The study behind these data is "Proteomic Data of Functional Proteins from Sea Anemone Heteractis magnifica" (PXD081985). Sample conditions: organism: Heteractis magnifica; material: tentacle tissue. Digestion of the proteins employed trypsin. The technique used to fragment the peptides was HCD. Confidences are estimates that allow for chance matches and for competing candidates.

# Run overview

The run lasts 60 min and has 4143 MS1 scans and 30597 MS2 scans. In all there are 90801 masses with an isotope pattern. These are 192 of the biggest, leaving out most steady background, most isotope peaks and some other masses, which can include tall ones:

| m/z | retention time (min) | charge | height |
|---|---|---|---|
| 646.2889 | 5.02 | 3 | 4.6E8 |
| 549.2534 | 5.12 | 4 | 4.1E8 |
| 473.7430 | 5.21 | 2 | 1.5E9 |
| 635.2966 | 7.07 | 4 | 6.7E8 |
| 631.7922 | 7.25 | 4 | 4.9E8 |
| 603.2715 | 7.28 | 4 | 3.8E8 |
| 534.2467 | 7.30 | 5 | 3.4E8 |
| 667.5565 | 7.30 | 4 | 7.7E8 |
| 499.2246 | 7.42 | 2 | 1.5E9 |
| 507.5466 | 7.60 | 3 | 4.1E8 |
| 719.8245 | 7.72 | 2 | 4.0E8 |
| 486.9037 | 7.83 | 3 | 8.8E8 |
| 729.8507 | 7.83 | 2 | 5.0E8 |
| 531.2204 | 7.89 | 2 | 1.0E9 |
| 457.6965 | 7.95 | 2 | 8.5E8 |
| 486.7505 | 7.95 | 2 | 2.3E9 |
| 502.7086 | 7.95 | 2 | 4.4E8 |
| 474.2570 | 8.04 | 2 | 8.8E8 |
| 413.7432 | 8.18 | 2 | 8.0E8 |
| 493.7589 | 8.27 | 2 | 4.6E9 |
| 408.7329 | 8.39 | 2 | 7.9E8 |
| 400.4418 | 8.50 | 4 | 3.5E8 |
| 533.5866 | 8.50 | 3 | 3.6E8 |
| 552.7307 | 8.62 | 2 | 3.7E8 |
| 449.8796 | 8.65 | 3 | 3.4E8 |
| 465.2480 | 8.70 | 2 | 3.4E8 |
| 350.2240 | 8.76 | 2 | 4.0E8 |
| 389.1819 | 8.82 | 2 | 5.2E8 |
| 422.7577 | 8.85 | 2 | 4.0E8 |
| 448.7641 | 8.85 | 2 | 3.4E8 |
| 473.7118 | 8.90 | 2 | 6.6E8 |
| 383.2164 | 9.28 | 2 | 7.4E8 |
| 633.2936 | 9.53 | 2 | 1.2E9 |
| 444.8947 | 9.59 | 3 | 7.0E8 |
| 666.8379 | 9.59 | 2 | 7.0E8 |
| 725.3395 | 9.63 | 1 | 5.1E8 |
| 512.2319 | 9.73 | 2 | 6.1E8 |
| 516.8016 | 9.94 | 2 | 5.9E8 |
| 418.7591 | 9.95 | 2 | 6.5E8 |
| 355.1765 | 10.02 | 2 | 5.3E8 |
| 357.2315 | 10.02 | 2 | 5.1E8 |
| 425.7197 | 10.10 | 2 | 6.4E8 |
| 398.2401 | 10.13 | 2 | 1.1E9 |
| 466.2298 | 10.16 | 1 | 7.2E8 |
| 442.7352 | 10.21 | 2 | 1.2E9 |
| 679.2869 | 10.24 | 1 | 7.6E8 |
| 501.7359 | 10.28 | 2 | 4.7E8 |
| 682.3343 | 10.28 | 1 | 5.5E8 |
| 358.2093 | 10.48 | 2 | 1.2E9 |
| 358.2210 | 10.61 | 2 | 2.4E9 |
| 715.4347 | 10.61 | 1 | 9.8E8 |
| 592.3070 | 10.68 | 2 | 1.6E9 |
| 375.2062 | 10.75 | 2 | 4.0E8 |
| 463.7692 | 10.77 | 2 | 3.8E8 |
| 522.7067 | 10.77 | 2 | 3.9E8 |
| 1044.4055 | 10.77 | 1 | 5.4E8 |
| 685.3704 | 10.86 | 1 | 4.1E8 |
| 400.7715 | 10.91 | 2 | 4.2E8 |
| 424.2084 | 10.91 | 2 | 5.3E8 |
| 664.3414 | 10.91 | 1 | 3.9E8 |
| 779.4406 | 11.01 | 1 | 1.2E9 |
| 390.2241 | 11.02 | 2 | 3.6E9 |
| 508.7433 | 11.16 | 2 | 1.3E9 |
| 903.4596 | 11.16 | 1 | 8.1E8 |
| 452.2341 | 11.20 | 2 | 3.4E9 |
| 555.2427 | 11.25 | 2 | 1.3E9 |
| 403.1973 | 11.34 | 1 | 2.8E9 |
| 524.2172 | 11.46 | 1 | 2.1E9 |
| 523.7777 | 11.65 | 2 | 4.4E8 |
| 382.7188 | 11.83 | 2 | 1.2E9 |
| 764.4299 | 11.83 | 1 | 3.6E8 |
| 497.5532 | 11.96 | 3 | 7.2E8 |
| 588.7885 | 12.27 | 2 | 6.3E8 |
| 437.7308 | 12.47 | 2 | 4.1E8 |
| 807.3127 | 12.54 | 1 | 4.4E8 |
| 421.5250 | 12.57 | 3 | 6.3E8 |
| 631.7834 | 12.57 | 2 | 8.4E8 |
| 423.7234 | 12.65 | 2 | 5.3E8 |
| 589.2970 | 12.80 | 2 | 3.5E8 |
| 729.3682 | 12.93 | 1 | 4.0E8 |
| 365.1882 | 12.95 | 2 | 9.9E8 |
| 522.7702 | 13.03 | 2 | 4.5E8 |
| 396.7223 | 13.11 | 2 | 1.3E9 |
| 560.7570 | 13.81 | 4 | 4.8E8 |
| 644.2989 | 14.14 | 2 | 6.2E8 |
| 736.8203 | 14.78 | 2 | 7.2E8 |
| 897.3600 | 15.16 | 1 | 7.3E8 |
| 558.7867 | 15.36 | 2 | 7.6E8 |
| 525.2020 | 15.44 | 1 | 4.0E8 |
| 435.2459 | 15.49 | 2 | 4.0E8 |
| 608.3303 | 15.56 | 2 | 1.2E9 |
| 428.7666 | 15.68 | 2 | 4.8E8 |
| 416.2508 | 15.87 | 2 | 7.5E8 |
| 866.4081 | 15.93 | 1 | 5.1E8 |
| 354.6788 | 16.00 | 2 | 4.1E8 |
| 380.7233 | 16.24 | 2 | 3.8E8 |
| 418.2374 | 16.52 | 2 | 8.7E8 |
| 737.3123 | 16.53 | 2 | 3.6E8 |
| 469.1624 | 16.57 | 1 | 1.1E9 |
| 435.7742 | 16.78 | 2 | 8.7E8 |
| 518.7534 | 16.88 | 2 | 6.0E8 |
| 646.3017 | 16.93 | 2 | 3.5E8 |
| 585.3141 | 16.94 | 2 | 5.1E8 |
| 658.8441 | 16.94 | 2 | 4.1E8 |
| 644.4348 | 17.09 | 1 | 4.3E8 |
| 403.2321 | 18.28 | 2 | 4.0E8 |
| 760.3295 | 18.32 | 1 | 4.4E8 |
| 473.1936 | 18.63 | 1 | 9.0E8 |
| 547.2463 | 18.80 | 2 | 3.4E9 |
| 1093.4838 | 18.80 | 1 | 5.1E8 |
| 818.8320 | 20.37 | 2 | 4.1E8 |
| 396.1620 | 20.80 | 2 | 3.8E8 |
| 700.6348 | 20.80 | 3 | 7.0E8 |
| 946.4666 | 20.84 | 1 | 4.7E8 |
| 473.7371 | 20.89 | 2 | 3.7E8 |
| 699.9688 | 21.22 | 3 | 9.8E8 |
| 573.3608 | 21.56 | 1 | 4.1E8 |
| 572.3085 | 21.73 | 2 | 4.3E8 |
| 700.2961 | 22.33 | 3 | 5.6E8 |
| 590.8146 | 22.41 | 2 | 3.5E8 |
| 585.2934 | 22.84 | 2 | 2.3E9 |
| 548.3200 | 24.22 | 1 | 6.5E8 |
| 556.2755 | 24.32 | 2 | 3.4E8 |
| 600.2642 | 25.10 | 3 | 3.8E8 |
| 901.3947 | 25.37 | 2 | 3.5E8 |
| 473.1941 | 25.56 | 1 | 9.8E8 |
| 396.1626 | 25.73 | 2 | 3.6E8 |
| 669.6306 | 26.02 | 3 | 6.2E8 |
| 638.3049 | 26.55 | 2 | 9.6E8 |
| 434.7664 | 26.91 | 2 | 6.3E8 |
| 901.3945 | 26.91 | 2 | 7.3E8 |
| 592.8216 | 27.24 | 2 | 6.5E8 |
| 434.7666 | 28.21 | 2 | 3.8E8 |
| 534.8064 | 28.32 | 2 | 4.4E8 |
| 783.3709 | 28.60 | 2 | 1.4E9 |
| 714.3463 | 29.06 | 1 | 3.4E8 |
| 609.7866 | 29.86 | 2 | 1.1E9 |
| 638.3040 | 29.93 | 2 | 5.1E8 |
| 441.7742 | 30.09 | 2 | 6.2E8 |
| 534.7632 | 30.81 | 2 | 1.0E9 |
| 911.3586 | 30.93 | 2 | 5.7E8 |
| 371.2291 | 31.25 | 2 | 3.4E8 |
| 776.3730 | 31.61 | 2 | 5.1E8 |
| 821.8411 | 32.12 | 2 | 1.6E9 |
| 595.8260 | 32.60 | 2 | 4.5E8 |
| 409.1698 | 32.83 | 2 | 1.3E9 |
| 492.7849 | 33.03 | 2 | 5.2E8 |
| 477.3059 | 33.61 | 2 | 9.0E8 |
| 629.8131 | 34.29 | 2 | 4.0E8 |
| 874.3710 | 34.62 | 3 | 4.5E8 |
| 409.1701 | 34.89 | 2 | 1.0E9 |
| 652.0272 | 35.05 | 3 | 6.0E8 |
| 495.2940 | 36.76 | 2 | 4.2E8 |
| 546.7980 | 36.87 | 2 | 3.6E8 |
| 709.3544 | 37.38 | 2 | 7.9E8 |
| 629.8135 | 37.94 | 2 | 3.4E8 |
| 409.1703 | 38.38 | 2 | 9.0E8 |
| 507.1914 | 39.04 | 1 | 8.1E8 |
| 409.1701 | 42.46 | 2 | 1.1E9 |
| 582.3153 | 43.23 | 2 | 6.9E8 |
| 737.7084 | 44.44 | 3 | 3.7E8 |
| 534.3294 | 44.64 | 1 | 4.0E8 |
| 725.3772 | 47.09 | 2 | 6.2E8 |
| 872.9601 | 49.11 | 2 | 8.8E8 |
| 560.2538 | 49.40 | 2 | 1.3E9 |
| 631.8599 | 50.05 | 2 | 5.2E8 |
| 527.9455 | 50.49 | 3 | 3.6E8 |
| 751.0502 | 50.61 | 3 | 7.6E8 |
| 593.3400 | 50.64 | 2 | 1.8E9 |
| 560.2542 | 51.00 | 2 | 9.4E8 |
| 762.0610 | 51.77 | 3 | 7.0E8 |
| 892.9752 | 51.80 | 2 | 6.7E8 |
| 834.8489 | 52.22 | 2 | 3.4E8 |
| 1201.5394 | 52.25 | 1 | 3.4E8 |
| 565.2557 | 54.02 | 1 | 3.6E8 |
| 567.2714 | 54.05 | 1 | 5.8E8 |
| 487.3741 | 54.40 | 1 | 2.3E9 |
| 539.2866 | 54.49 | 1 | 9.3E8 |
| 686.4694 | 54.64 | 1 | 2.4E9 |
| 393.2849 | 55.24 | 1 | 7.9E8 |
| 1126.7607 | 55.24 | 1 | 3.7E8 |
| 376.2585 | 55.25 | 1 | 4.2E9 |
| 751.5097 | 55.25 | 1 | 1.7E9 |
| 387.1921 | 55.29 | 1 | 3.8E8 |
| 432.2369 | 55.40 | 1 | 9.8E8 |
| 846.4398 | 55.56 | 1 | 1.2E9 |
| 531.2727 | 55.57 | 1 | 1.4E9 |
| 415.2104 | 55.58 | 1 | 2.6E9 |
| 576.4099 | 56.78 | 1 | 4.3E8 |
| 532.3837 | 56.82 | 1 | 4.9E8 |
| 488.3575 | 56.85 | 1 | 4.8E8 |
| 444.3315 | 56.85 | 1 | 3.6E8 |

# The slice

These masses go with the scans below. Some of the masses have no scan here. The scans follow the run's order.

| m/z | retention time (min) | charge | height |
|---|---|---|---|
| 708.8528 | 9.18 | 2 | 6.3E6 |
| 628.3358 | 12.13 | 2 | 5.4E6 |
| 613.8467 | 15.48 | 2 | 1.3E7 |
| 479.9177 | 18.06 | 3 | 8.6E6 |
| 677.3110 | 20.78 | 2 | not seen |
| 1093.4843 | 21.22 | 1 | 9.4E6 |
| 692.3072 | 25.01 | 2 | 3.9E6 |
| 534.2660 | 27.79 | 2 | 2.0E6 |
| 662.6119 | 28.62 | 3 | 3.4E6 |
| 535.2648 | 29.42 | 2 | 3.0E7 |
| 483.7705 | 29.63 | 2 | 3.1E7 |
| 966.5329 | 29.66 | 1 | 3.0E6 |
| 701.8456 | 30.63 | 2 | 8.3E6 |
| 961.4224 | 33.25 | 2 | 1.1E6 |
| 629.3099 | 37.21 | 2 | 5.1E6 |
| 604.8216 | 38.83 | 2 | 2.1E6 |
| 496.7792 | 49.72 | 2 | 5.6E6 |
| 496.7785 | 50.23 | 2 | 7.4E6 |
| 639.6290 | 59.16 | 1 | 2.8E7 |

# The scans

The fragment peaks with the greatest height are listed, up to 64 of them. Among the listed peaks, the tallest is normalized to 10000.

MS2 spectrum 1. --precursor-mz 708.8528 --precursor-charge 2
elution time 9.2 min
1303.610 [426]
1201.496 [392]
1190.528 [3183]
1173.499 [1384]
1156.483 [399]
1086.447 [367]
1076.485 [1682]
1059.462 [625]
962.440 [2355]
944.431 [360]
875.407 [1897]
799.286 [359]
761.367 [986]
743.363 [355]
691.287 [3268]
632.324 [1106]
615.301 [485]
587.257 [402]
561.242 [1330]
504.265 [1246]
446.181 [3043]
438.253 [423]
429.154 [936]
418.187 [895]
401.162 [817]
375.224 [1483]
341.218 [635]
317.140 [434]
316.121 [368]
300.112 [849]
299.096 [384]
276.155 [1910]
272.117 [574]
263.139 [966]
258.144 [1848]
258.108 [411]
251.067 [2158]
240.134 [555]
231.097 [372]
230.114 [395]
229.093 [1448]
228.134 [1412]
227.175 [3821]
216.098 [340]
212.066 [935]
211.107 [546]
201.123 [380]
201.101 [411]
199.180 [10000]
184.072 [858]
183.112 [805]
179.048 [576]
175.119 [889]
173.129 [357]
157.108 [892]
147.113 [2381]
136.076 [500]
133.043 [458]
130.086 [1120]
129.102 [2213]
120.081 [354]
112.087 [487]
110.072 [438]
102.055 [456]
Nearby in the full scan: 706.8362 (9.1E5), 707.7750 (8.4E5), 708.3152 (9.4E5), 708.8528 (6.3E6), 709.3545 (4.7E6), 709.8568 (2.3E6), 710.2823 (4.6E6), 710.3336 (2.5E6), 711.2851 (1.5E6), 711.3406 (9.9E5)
Annotation:
Imm-E 102.06
y1-18 129.10
y1-17 130.09
y1 147.11
a2 199.18
b2 227.18
int(LN) 228.13
int(NN) 229.09
int(EQ-28) 230.11
int(EQ) 258.11
y2-18 258.14
y2 276.16
b3 341.22
y3 375.22
y4 504.27
y10-17^2+ 587.26
y5-17 615.30
y5 632.32
y6-18 743.36
y6 761.37
y7 875.41
y8-18 944.43
y8 962.44
y9-17 1059.46
y9 1076.49
y10-17 1173.50
y10 1190.53
y11 1303.61
Match: ILNNSNEQEVEK 99%

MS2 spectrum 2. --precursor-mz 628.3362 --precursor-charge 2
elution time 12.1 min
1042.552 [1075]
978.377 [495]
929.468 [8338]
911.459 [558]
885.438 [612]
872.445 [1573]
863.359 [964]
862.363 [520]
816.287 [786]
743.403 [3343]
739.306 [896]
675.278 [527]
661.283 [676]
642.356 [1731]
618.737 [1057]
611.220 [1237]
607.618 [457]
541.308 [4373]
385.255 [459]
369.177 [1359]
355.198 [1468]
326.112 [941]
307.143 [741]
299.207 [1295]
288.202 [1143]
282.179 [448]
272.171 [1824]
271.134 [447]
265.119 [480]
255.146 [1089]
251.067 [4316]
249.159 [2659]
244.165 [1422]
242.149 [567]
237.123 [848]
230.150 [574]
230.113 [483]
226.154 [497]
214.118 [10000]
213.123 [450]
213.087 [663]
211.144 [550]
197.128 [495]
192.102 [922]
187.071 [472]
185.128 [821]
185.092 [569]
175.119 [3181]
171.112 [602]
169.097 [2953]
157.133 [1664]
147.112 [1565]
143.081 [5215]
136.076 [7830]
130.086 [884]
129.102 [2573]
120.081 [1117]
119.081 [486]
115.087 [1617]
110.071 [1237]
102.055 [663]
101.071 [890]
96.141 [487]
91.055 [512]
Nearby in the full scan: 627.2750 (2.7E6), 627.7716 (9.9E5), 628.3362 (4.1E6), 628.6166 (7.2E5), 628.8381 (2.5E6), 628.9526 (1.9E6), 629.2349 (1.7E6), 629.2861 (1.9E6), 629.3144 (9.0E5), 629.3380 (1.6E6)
Annotation:
Imm-E 102.06
a2 115.09
b2 143.08
int(AL-28) 157.13
int(PA) 169.10
int(LG) 171.11
y1 175.12
int(AL) 185.13
int(GE) 187.07
b3 214.12
int(ALG) 242.15
y2-17 255.15
y2 272.17
y5 541.31
y6 642.36
y7 743.40
y8 872.45
y9-18 911.46
y9 929.47
y10 1042.55
Match: AAALGETTPATPR 99%

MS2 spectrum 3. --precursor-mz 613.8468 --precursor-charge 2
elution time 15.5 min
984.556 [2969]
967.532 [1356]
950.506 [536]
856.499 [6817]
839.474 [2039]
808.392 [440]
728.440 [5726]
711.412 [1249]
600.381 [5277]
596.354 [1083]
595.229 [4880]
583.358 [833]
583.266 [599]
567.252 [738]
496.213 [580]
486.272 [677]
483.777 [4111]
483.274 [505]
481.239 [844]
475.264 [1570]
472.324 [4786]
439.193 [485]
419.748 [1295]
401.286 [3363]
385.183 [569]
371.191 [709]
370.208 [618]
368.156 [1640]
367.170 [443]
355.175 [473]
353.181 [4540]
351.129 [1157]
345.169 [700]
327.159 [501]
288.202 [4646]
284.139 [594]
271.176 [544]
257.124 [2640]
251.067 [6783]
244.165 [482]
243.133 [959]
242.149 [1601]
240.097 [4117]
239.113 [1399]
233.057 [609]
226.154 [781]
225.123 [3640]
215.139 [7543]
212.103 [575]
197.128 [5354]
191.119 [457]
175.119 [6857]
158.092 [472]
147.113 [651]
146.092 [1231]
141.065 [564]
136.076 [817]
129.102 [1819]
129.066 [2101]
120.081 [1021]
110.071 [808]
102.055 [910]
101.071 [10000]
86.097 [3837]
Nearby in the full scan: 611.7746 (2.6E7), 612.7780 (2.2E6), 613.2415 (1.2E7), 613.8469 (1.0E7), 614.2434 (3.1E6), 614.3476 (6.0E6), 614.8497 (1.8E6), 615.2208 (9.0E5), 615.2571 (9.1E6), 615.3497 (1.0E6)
Annotation: nothing assigned
Match: no confident match

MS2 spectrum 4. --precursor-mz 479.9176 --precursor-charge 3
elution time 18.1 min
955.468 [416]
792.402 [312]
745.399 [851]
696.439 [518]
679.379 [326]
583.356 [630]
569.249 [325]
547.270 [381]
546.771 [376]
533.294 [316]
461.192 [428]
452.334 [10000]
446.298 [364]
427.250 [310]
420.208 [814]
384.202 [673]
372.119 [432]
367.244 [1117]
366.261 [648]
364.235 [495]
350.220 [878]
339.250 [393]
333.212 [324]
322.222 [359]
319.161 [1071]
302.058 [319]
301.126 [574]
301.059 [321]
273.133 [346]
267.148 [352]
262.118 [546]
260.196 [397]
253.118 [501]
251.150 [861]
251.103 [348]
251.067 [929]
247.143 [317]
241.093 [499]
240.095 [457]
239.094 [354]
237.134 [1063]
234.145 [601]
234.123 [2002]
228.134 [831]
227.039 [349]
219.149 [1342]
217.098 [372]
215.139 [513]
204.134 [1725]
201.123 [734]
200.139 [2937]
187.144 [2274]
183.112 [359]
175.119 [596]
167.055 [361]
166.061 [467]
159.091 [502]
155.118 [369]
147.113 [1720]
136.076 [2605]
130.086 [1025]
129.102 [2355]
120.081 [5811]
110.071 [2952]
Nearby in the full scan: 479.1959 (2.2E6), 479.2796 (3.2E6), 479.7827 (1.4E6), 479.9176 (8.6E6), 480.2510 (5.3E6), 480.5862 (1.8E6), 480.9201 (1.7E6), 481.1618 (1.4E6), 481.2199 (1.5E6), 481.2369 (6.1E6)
Annotation:
Imm-H 110.07
Imm-F 120.08
y1-18 129.10
y1-17 130.09
Imm-Y 136.08
y1 147.11
y2 204.13
a2 219.15
b2 247.14
y5^2+ 267.15
y3 319.16
int(FVH) 384.20
y4 420.21
y5 533.29
y10^2+ 546.77
y10^2+ isotope 547.27
y8 792.40
y9 955.47
Match: VFVHYTGTLTN(+0.98)GK 99%

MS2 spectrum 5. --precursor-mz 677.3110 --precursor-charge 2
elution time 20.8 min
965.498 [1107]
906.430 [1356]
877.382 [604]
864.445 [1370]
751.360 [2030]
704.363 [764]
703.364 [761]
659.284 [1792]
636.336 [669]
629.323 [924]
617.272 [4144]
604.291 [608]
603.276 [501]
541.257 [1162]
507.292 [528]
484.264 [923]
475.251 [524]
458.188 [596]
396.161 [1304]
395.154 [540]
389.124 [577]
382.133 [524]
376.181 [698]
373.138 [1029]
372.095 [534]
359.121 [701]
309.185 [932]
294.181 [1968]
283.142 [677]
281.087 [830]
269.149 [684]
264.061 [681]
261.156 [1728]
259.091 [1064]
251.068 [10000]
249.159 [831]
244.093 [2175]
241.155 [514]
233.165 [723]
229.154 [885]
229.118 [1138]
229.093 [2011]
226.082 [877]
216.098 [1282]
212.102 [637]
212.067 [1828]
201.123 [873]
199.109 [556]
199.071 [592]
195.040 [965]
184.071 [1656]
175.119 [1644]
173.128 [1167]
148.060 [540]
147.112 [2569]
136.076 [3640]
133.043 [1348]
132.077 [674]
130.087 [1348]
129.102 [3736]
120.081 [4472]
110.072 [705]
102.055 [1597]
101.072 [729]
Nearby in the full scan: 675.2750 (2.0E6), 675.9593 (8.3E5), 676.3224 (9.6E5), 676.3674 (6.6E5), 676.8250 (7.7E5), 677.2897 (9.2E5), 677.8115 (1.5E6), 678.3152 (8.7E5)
Annotation:
Imm-E 102.06
Imm-F 120.08
y1-18 129.10
y1-17 130.09
Imm-C(cam) 133.04
y1 147.11
b2-17 212.07
b2 229.09
y2 294.18
int(DEN) 359.12
b3-17 372.10
y6^2+ 376.18
b3 389.12
int(DENV) 458.19
y4 507.29
y5 636.34
y6 751.36
y7 864.45
y8 965.50
Match: NNC(+57.02)TIDENVFK 99%

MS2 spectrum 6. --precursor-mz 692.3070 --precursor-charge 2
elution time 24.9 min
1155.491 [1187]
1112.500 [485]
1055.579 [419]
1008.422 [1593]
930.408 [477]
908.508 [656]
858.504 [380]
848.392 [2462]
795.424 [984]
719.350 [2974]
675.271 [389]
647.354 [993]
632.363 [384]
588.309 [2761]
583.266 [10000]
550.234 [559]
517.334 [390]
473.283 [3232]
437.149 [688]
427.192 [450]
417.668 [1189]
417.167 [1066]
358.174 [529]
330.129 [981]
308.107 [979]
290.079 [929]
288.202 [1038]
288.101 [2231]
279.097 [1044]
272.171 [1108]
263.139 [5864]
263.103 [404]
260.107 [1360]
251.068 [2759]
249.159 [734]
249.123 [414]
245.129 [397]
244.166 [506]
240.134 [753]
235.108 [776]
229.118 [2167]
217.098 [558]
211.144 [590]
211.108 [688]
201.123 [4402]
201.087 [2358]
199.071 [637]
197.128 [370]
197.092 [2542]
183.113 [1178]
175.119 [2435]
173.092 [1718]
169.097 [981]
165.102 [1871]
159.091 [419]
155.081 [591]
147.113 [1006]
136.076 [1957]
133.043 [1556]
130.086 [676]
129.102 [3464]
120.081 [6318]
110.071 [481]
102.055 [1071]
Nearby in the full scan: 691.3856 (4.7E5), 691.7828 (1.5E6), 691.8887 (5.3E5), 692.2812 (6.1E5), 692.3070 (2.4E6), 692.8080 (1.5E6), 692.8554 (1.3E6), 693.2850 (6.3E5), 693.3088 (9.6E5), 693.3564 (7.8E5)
Annotation:
a1 102.06
Imm-F 120.08
Imm-C(cam) 133.04
y1 175.12
a2 201.12
b2-18 211.11
b2 229.12
y2 288.20
b3-18 358.17
int(FC(+57.02)E) 437.15
y4 473.28
y5 588.31
y6 719.35
y7 848.39
y8 1008.42
y9 1155.49
Match: EVFC(+57.02)EMN(+0.98)GQLR 99%

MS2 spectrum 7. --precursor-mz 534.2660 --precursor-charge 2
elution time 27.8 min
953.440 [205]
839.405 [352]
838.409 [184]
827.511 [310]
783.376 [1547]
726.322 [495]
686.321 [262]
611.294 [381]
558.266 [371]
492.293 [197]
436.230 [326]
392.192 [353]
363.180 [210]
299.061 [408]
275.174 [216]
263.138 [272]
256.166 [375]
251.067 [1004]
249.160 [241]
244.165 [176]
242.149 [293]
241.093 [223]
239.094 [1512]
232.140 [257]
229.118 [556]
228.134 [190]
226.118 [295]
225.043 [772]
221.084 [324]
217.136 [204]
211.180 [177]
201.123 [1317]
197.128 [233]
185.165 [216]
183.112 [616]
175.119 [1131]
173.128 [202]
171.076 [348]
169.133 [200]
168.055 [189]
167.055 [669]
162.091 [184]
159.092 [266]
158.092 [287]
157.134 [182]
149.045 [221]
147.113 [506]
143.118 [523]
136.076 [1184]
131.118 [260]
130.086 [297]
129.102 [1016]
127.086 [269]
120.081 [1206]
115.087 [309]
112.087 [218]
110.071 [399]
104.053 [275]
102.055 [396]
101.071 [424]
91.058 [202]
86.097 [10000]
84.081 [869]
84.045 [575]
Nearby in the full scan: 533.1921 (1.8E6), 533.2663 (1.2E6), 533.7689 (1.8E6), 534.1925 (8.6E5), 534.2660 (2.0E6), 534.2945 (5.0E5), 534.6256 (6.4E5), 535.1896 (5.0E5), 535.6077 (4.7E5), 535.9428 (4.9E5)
Annotation:
Imm-E-18 84.05
Imm-L/I 86.10
Imm-E 102.06
Imm-R-17 112.09
Imm-F 120.08
y1-17 158.09
y1 175.12
a2 201.12
b2 229.12
y2 232.14
y4 492.29
Match: LDDTELFGR with an M+2 precursor 30%

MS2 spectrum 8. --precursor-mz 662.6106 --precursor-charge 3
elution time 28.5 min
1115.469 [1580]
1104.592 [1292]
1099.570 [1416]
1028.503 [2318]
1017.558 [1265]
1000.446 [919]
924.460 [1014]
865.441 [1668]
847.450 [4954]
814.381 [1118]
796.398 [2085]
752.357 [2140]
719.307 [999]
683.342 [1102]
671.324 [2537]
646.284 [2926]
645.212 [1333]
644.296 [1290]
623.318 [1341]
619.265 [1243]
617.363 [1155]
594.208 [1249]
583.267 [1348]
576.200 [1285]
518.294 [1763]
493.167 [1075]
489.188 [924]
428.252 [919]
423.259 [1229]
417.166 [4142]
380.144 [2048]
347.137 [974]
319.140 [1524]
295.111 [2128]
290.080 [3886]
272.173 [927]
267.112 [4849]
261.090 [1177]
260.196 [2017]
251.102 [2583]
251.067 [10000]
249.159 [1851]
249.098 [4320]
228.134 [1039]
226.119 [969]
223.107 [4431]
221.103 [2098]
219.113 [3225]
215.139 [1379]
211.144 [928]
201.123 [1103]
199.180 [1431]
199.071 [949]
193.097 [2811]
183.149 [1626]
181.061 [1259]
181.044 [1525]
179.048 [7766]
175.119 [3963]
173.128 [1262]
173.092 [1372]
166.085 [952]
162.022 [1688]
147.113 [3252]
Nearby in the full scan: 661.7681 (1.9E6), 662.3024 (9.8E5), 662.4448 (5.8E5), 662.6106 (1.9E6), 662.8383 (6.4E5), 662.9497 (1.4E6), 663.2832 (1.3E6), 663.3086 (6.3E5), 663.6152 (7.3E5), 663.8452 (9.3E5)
Annotation:
y1 147.11
b2-18 249.10
y2 260.20
y3 423.26
b4-18 493.17
b5-18 594.21
y5 683.34
y6 814.38
y8 1000.45
y9 1115.47
Match: EHEDTMKDDAMMEYLK 90%

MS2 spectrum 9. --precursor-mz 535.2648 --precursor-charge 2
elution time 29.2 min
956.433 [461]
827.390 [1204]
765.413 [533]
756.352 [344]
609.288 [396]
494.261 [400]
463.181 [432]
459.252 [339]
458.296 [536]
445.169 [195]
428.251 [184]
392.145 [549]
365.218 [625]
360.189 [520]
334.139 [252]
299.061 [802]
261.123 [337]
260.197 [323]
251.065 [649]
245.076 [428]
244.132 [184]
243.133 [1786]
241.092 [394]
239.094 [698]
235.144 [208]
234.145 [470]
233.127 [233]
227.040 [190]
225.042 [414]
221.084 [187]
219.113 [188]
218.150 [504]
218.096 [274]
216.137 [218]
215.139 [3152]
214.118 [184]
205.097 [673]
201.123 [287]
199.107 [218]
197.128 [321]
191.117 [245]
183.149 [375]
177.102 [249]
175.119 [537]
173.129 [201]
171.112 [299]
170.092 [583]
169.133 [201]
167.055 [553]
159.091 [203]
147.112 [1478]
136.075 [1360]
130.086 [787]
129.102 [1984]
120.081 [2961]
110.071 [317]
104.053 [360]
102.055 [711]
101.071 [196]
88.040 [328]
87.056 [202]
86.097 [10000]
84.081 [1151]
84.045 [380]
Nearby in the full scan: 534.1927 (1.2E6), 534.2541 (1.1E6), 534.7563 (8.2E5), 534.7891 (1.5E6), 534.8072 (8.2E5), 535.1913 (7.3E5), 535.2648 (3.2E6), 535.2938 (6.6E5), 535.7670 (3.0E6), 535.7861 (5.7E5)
Annotation:
Imm-E-18 84.05
Imm-K-17 84.08
Imm-L/I 86.10
Imm-D 88.04
Imm-E 102.06
Imm-F 120.08
y1-18 129.10
y1-17 130.09
y1 147.11
int(AF-28) 191.12
y2-17 201.12
a2 215.14
y2 218.15
int(AF) 219.11
b2 243.13
int(DE) 245.08
int(AFD) 334.14
y3 365.22
int(FDE) 392.15
int(EAFD) 463.18
y4 494.26
y5 609.29
y6 756.35
y7 827.39
y8 956.43
Match: IEAFDEFAK 99%

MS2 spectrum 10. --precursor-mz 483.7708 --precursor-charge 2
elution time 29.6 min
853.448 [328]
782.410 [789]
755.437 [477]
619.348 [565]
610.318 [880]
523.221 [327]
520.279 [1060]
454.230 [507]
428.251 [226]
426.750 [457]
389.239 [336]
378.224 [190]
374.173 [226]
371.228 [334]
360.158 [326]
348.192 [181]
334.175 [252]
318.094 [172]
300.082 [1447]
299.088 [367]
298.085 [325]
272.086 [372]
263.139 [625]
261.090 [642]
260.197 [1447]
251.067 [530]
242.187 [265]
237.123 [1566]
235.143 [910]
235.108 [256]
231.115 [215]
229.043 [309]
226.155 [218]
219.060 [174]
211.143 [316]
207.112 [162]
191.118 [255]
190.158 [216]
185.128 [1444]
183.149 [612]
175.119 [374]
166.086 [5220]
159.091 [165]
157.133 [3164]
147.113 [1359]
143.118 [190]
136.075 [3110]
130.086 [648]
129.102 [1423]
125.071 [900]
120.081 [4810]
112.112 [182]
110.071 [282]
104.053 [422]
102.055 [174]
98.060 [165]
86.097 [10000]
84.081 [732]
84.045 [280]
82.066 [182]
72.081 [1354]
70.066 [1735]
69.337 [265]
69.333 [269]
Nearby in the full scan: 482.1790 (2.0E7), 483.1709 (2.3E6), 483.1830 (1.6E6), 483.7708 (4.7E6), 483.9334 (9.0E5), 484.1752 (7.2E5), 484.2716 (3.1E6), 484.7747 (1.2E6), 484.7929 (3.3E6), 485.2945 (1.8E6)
Annotation:
Imm-V 72.08
Imm-E-18 84.05
Imm-K-17 84.08
Imm-L/I 86.10
Imm-E 102.06
Imm-M 104.05
y1-18 129.10
y1-17 130.09
Imm-Y 136.08
y1 147.11
a2 157.13
b2 185.13
int(AY-28) 207.11
int(VM) 231.12
int(AY) 235.11
int(YV-28) 235.14
y2-18 242.19
y2 260.20
int(ME) 261.09
int(YV) 263.14
int(AYV) 334.18
b3 348.19
int(VME) 360.16
y3-18 371.23
int(MEL) 374.17
y3 389.24
y4 520.28
int(YVME) 523.22
y5 619.35
y6 782.41
y7 853.45
Match: LAYVMELK 99%

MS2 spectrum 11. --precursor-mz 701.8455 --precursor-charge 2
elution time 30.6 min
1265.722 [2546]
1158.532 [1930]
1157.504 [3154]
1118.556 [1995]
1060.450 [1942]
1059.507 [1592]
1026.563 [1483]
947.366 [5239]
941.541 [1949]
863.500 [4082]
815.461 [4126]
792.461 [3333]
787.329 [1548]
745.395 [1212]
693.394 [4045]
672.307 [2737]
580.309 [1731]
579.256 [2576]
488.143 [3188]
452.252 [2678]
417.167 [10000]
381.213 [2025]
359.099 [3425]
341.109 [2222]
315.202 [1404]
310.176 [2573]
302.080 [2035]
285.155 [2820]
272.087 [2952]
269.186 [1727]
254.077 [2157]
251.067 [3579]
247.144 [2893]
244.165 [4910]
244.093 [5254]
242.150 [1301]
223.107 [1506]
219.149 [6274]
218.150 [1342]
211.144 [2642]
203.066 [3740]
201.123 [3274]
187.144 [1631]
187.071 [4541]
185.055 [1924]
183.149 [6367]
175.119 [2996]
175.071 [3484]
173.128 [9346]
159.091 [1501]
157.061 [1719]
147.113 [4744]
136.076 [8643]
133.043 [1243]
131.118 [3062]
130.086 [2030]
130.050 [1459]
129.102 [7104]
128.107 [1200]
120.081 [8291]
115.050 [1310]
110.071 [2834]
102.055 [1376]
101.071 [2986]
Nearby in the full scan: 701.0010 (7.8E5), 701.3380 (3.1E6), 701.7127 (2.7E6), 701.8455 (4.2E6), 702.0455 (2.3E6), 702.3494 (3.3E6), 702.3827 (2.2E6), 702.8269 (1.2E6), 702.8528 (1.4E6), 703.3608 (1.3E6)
Annotation:
Imm-Q 101.07
y1-18 129.10
y1-17 130.09
Imm-Y 136.08
y1 147.11
a2 175.07
b2-18 185.06
b2 203.07
b3-18 272.09
y2 310.18
y3 381.21
y4 452.25
y5 580.31
y6 693.39
y7 792.46
y8 863.50
y9 1026.56
Match: DSSSYAVLQAAYK 99%

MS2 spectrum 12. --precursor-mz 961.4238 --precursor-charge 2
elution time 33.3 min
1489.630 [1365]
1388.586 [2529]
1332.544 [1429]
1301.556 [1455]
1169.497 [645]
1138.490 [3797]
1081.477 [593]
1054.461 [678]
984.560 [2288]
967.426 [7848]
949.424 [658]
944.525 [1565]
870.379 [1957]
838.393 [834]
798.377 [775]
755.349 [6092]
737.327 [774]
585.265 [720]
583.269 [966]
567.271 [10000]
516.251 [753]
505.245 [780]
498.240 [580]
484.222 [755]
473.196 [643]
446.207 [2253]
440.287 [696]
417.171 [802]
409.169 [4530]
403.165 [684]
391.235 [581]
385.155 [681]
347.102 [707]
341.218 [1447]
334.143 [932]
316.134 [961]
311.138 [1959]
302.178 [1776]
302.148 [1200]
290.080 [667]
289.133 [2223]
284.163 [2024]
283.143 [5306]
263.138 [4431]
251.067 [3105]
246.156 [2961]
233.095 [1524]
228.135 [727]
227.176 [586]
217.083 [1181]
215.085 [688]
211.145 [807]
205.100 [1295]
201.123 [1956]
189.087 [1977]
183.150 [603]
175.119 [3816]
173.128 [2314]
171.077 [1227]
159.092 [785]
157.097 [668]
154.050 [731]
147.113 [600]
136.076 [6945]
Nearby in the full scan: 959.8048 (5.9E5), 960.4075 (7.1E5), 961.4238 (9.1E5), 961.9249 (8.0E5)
Annotation:
Imm-Y 136.08
a2 173.13
y1 175.12
b2 201.12
y2 246.16
b3-18 284.16
int(TMT-18) 316.13
int(TMT) 334.14
int(TSYG) 409.17
b5-18 516.25
y7 755.35
y9-17 949.42
y10 1081.48
y11 1138.49
y12 1301.56
y13 1388.59
y14 1489.63
Match: SITMTSYGDPNGYSAMAR 99%

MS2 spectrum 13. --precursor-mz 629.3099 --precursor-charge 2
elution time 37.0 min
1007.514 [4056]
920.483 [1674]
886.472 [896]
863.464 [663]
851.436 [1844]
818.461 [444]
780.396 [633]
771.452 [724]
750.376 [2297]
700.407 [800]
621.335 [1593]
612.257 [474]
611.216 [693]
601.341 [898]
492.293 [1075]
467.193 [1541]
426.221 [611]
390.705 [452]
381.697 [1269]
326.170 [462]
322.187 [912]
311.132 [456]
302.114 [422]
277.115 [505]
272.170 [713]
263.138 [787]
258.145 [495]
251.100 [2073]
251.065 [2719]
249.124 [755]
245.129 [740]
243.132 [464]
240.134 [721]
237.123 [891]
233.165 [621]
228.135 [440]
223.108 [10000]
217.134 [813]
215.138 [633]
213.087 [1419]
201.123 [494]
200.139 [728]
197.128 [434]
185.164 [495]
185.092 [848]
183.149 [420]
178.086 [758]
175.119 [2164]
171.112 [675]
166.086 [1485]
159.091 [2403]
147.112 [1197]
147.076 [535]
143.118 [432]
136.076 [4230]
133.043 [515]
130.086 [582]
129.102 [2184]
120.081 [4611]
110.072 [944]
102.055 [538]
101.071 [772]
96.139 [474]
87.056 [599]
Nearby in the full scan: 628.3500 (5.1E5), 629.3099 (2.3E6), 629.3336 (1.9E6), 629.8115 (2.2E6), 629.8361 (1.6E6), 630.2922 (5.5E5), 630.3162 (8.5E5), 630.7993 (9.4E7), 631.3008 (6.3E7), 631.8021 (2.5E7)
Annotation:
Imm-E 102.06
Imm-F 120.08
Imm-Y 136.08
int(GL-28) 143.12
int(GL) 171.11
y1 175.12
int(LE-28) 215.14
a2 223.11
int(SGL-18) 240.13
int(LE) 243.13
b2 251.10
int(SGL) 258.15
y2 322.19
y4 492.29
y5 621.34
y6 750.38
y7 863.46
y8 920.48
y9 1007.51
Match: SYSGLEEAVFR 99%

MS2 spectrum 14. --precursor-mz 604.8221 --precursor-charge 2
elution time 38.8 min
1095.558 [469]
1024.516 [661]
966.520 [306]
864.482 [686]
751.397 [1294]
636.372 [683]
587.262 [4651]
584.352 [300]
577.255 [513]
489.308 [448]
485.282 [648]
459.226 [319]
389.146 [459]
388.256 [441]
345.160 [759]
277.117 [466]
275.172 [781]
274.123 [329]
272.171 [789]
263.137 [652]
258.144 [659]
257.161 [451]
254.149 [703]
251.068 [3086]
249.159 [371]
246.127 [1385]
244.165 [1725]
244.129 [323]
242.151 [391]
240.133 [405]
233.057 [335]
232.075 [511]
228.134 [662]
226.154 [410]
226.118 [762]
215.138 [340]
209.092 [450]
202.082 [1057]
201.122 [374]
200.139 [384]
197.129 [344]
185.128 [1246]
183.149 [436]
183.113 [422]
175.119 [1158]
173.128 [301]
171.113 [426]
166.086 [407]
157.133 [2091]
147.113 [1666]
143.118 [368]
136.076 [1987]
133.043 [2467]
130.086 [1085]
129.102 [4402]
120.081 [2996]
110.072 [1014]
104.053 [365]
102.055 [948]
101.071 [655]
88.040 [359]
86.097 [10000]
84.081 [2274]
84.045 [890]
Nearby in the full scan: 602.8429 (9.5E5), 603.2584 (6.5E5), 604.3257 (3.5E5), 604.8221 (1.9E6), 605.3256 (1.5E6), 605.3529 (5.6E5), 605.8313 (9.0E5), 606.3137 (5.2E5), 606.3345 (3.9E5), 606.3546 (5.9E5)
Annotation:
Imm-Q-17 84.05
Imm-K-17 84.08
Imm-L/I 86.10
Imm-D 88.04
Imm-Q 101.07
Imm-F 120.08
y1-18 129.10
y1-17 130.09
Imm-C(cam) 133.04
y1 147.11
a2 157.13
b2 185.13
y2-18 257.16
y2-17 258.14
y2 275.17
b3 345.16
y3 388.26
y4 489.31
y5 636.37
y6 751.40
y7 864.48
y8 1024.52
y9 1095.56
Match: IAC(+57.02)LDFTLQK 99%

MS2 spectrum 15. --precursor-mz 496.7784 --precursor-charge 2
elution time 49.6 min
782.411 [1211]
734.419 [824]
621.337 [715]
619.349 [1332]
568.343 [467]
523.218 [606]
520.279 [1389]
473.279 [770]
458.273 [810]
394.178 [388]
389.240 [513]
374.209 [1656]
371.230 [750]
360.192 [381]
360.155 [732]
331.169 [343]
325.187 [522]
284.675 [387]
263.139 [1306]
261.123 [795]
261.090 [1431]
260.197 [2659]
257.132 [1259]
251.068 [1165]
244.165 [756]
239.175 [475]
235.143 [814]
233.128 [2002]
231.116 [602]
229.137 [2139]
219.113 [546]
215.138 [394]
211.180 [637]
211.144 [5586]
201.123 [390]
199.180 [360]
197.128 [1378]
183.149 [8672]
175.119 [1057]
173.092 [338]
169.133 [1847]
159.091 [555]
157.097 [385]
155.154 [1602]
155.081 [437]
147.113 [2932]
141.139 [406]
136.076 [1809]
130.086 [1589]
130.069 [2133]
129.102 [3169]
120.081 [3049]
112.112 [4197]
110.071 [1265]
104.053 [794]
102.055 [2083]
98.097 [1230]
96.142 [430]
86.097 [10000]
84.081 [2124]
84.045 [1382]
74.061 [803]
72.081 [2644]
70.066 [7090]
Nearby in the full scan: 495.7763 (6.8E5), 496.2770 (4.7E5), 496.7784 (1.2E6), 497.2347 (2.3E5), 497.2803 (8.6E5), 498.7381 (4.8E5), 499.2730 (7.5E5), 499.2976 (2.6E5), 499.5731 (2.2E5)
Against scan 10, the neutral mass is about 26.02 Da heavier. Recurring here: scan 10's y1, y2, y3, y4, y5 and y6. Moved by the same mass: scan 10's b2 to 211.14, b3 to 374.21.
Annotation:
Imm-V 72.08
Imm-E-18 84.05
Imm-K-17 84.08
Imm-L/I 86.10
Imm-E 102.06
Imm-M 104.05
a1 112.11
y1-18 129.10
y1-17 130.09
Imm-Y 136.08
y1 147.11
a2 183.15
b2 211.14
int(VM) 231.12
int(YV-28) 235.14
y2 260.20
int(ME) 261.09
int(YV) 263.14
y3-18 371.23
b3 374.21
y3 389.24
int(YVM) 394.18
b4 473.28
y4 520.28
int(YVME) 523.22
y5 619.35
y6 782.41
Match: (+26.02)-LAYVMELK 85%

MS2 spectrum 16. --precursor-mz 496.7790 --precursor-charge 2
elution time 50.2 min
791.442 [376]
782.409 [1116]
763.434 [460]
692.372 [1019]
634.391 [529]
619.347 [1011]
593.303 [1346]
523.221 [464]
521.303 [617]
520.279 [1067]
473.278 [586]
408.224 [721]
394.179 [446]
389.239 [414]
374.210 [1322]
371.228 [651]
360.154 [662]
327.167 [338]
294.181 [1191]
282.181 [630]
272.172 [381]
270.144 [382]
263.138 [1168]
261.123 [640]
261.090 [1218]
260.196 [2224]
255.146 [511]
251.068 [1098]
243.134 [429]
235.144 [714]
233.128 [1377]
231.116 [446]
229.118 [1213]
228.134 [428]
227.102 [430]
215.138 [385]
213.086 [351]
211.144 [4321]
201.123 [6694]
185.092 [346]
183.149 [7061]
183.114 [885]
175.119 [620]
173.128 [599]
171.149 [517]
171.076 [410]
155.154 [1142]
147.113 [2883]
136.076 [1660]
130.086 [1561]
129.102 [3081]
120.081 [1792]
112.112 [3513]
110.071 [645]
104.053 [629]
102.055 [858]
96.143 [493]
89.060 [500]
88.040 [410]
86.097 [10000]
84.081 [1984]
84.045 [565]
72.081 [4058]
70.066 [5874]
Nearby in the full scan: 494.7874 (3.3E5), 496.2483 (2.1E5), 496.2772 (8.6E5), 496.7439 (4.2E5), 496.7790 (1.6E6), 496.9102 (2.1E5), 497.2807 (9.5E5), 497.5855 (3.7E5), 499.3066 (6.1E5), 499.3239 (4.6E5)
The same precursor as scan 15. Shared peaks include that scan's b3, b4, y1, y2, y3, y4, y5 and y6.
Annotation:
Imm-V 72.08
Imm-E-18 84.05
Imm-K-17 84.08
Imm-L/I 86.10
Imm-E 102.06
Imm-M 104.05
a1 112.11
y1-18 129.10
y1-17 130.09
Imm-Y 136.08
y1 147.11
a2 183.15
b2 211.14
int(EL-28) 215.14
int(VM) 231.12
int(YV-28) 235.14
int(EL) 243.13
y2 260.20
int(ME) 261.09
int(YV) 263.14
y3-18 371.23
b3 374.21
y3 389.24
int(YVM) 394.18
b4 473.28
y4 520.28
int(YVME) 523.22
y5 619.35
y6 782.41
Match: (+26.02)-LAYVMELK 90%

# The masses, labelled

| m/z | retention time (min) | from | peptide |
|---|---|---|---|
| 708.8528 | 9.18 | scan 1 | ILNNSNEQEVEK |
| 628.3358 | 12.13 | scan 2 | AAALGETTPATPR |
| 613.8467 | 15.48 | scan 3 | unassigned |
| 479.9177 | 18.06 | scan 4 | VFVHYTGTLTN(+0.98)GK |
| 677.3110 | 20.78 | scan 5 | NNC(+57.02)TIDENVFK |
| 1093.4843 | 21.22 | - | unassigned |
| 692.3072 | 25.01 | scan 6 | EVFC(+57.02)EMN(+0.98)GQLR |
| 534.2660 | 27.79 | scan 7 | LDDTELFGR with an M+2 precursor (only a guess) |
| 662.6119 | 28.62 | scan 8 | EHEDTMKDDAMMEYLK |
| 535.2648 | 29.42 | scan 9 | IEAFDEFAK |
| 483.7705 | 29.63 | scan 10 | LAYVMELK |
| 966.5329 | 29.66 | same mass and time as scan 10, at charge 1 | LAYVMELK |
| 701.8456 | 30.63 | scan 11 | DSSSYAVLQAAYK |
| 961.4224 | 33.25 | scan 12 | SITMTSYGDPNGYSAMAR |
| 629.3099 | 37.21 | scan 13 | SYSGLEEAVFR |
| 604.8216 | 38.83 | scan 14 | IAC(+57.02)LDFTLQK |
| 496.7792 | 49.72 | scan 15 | (+26.02)-LAYVMELK |
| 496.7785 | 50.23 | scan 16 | (+26.02)-LAYVMELK |
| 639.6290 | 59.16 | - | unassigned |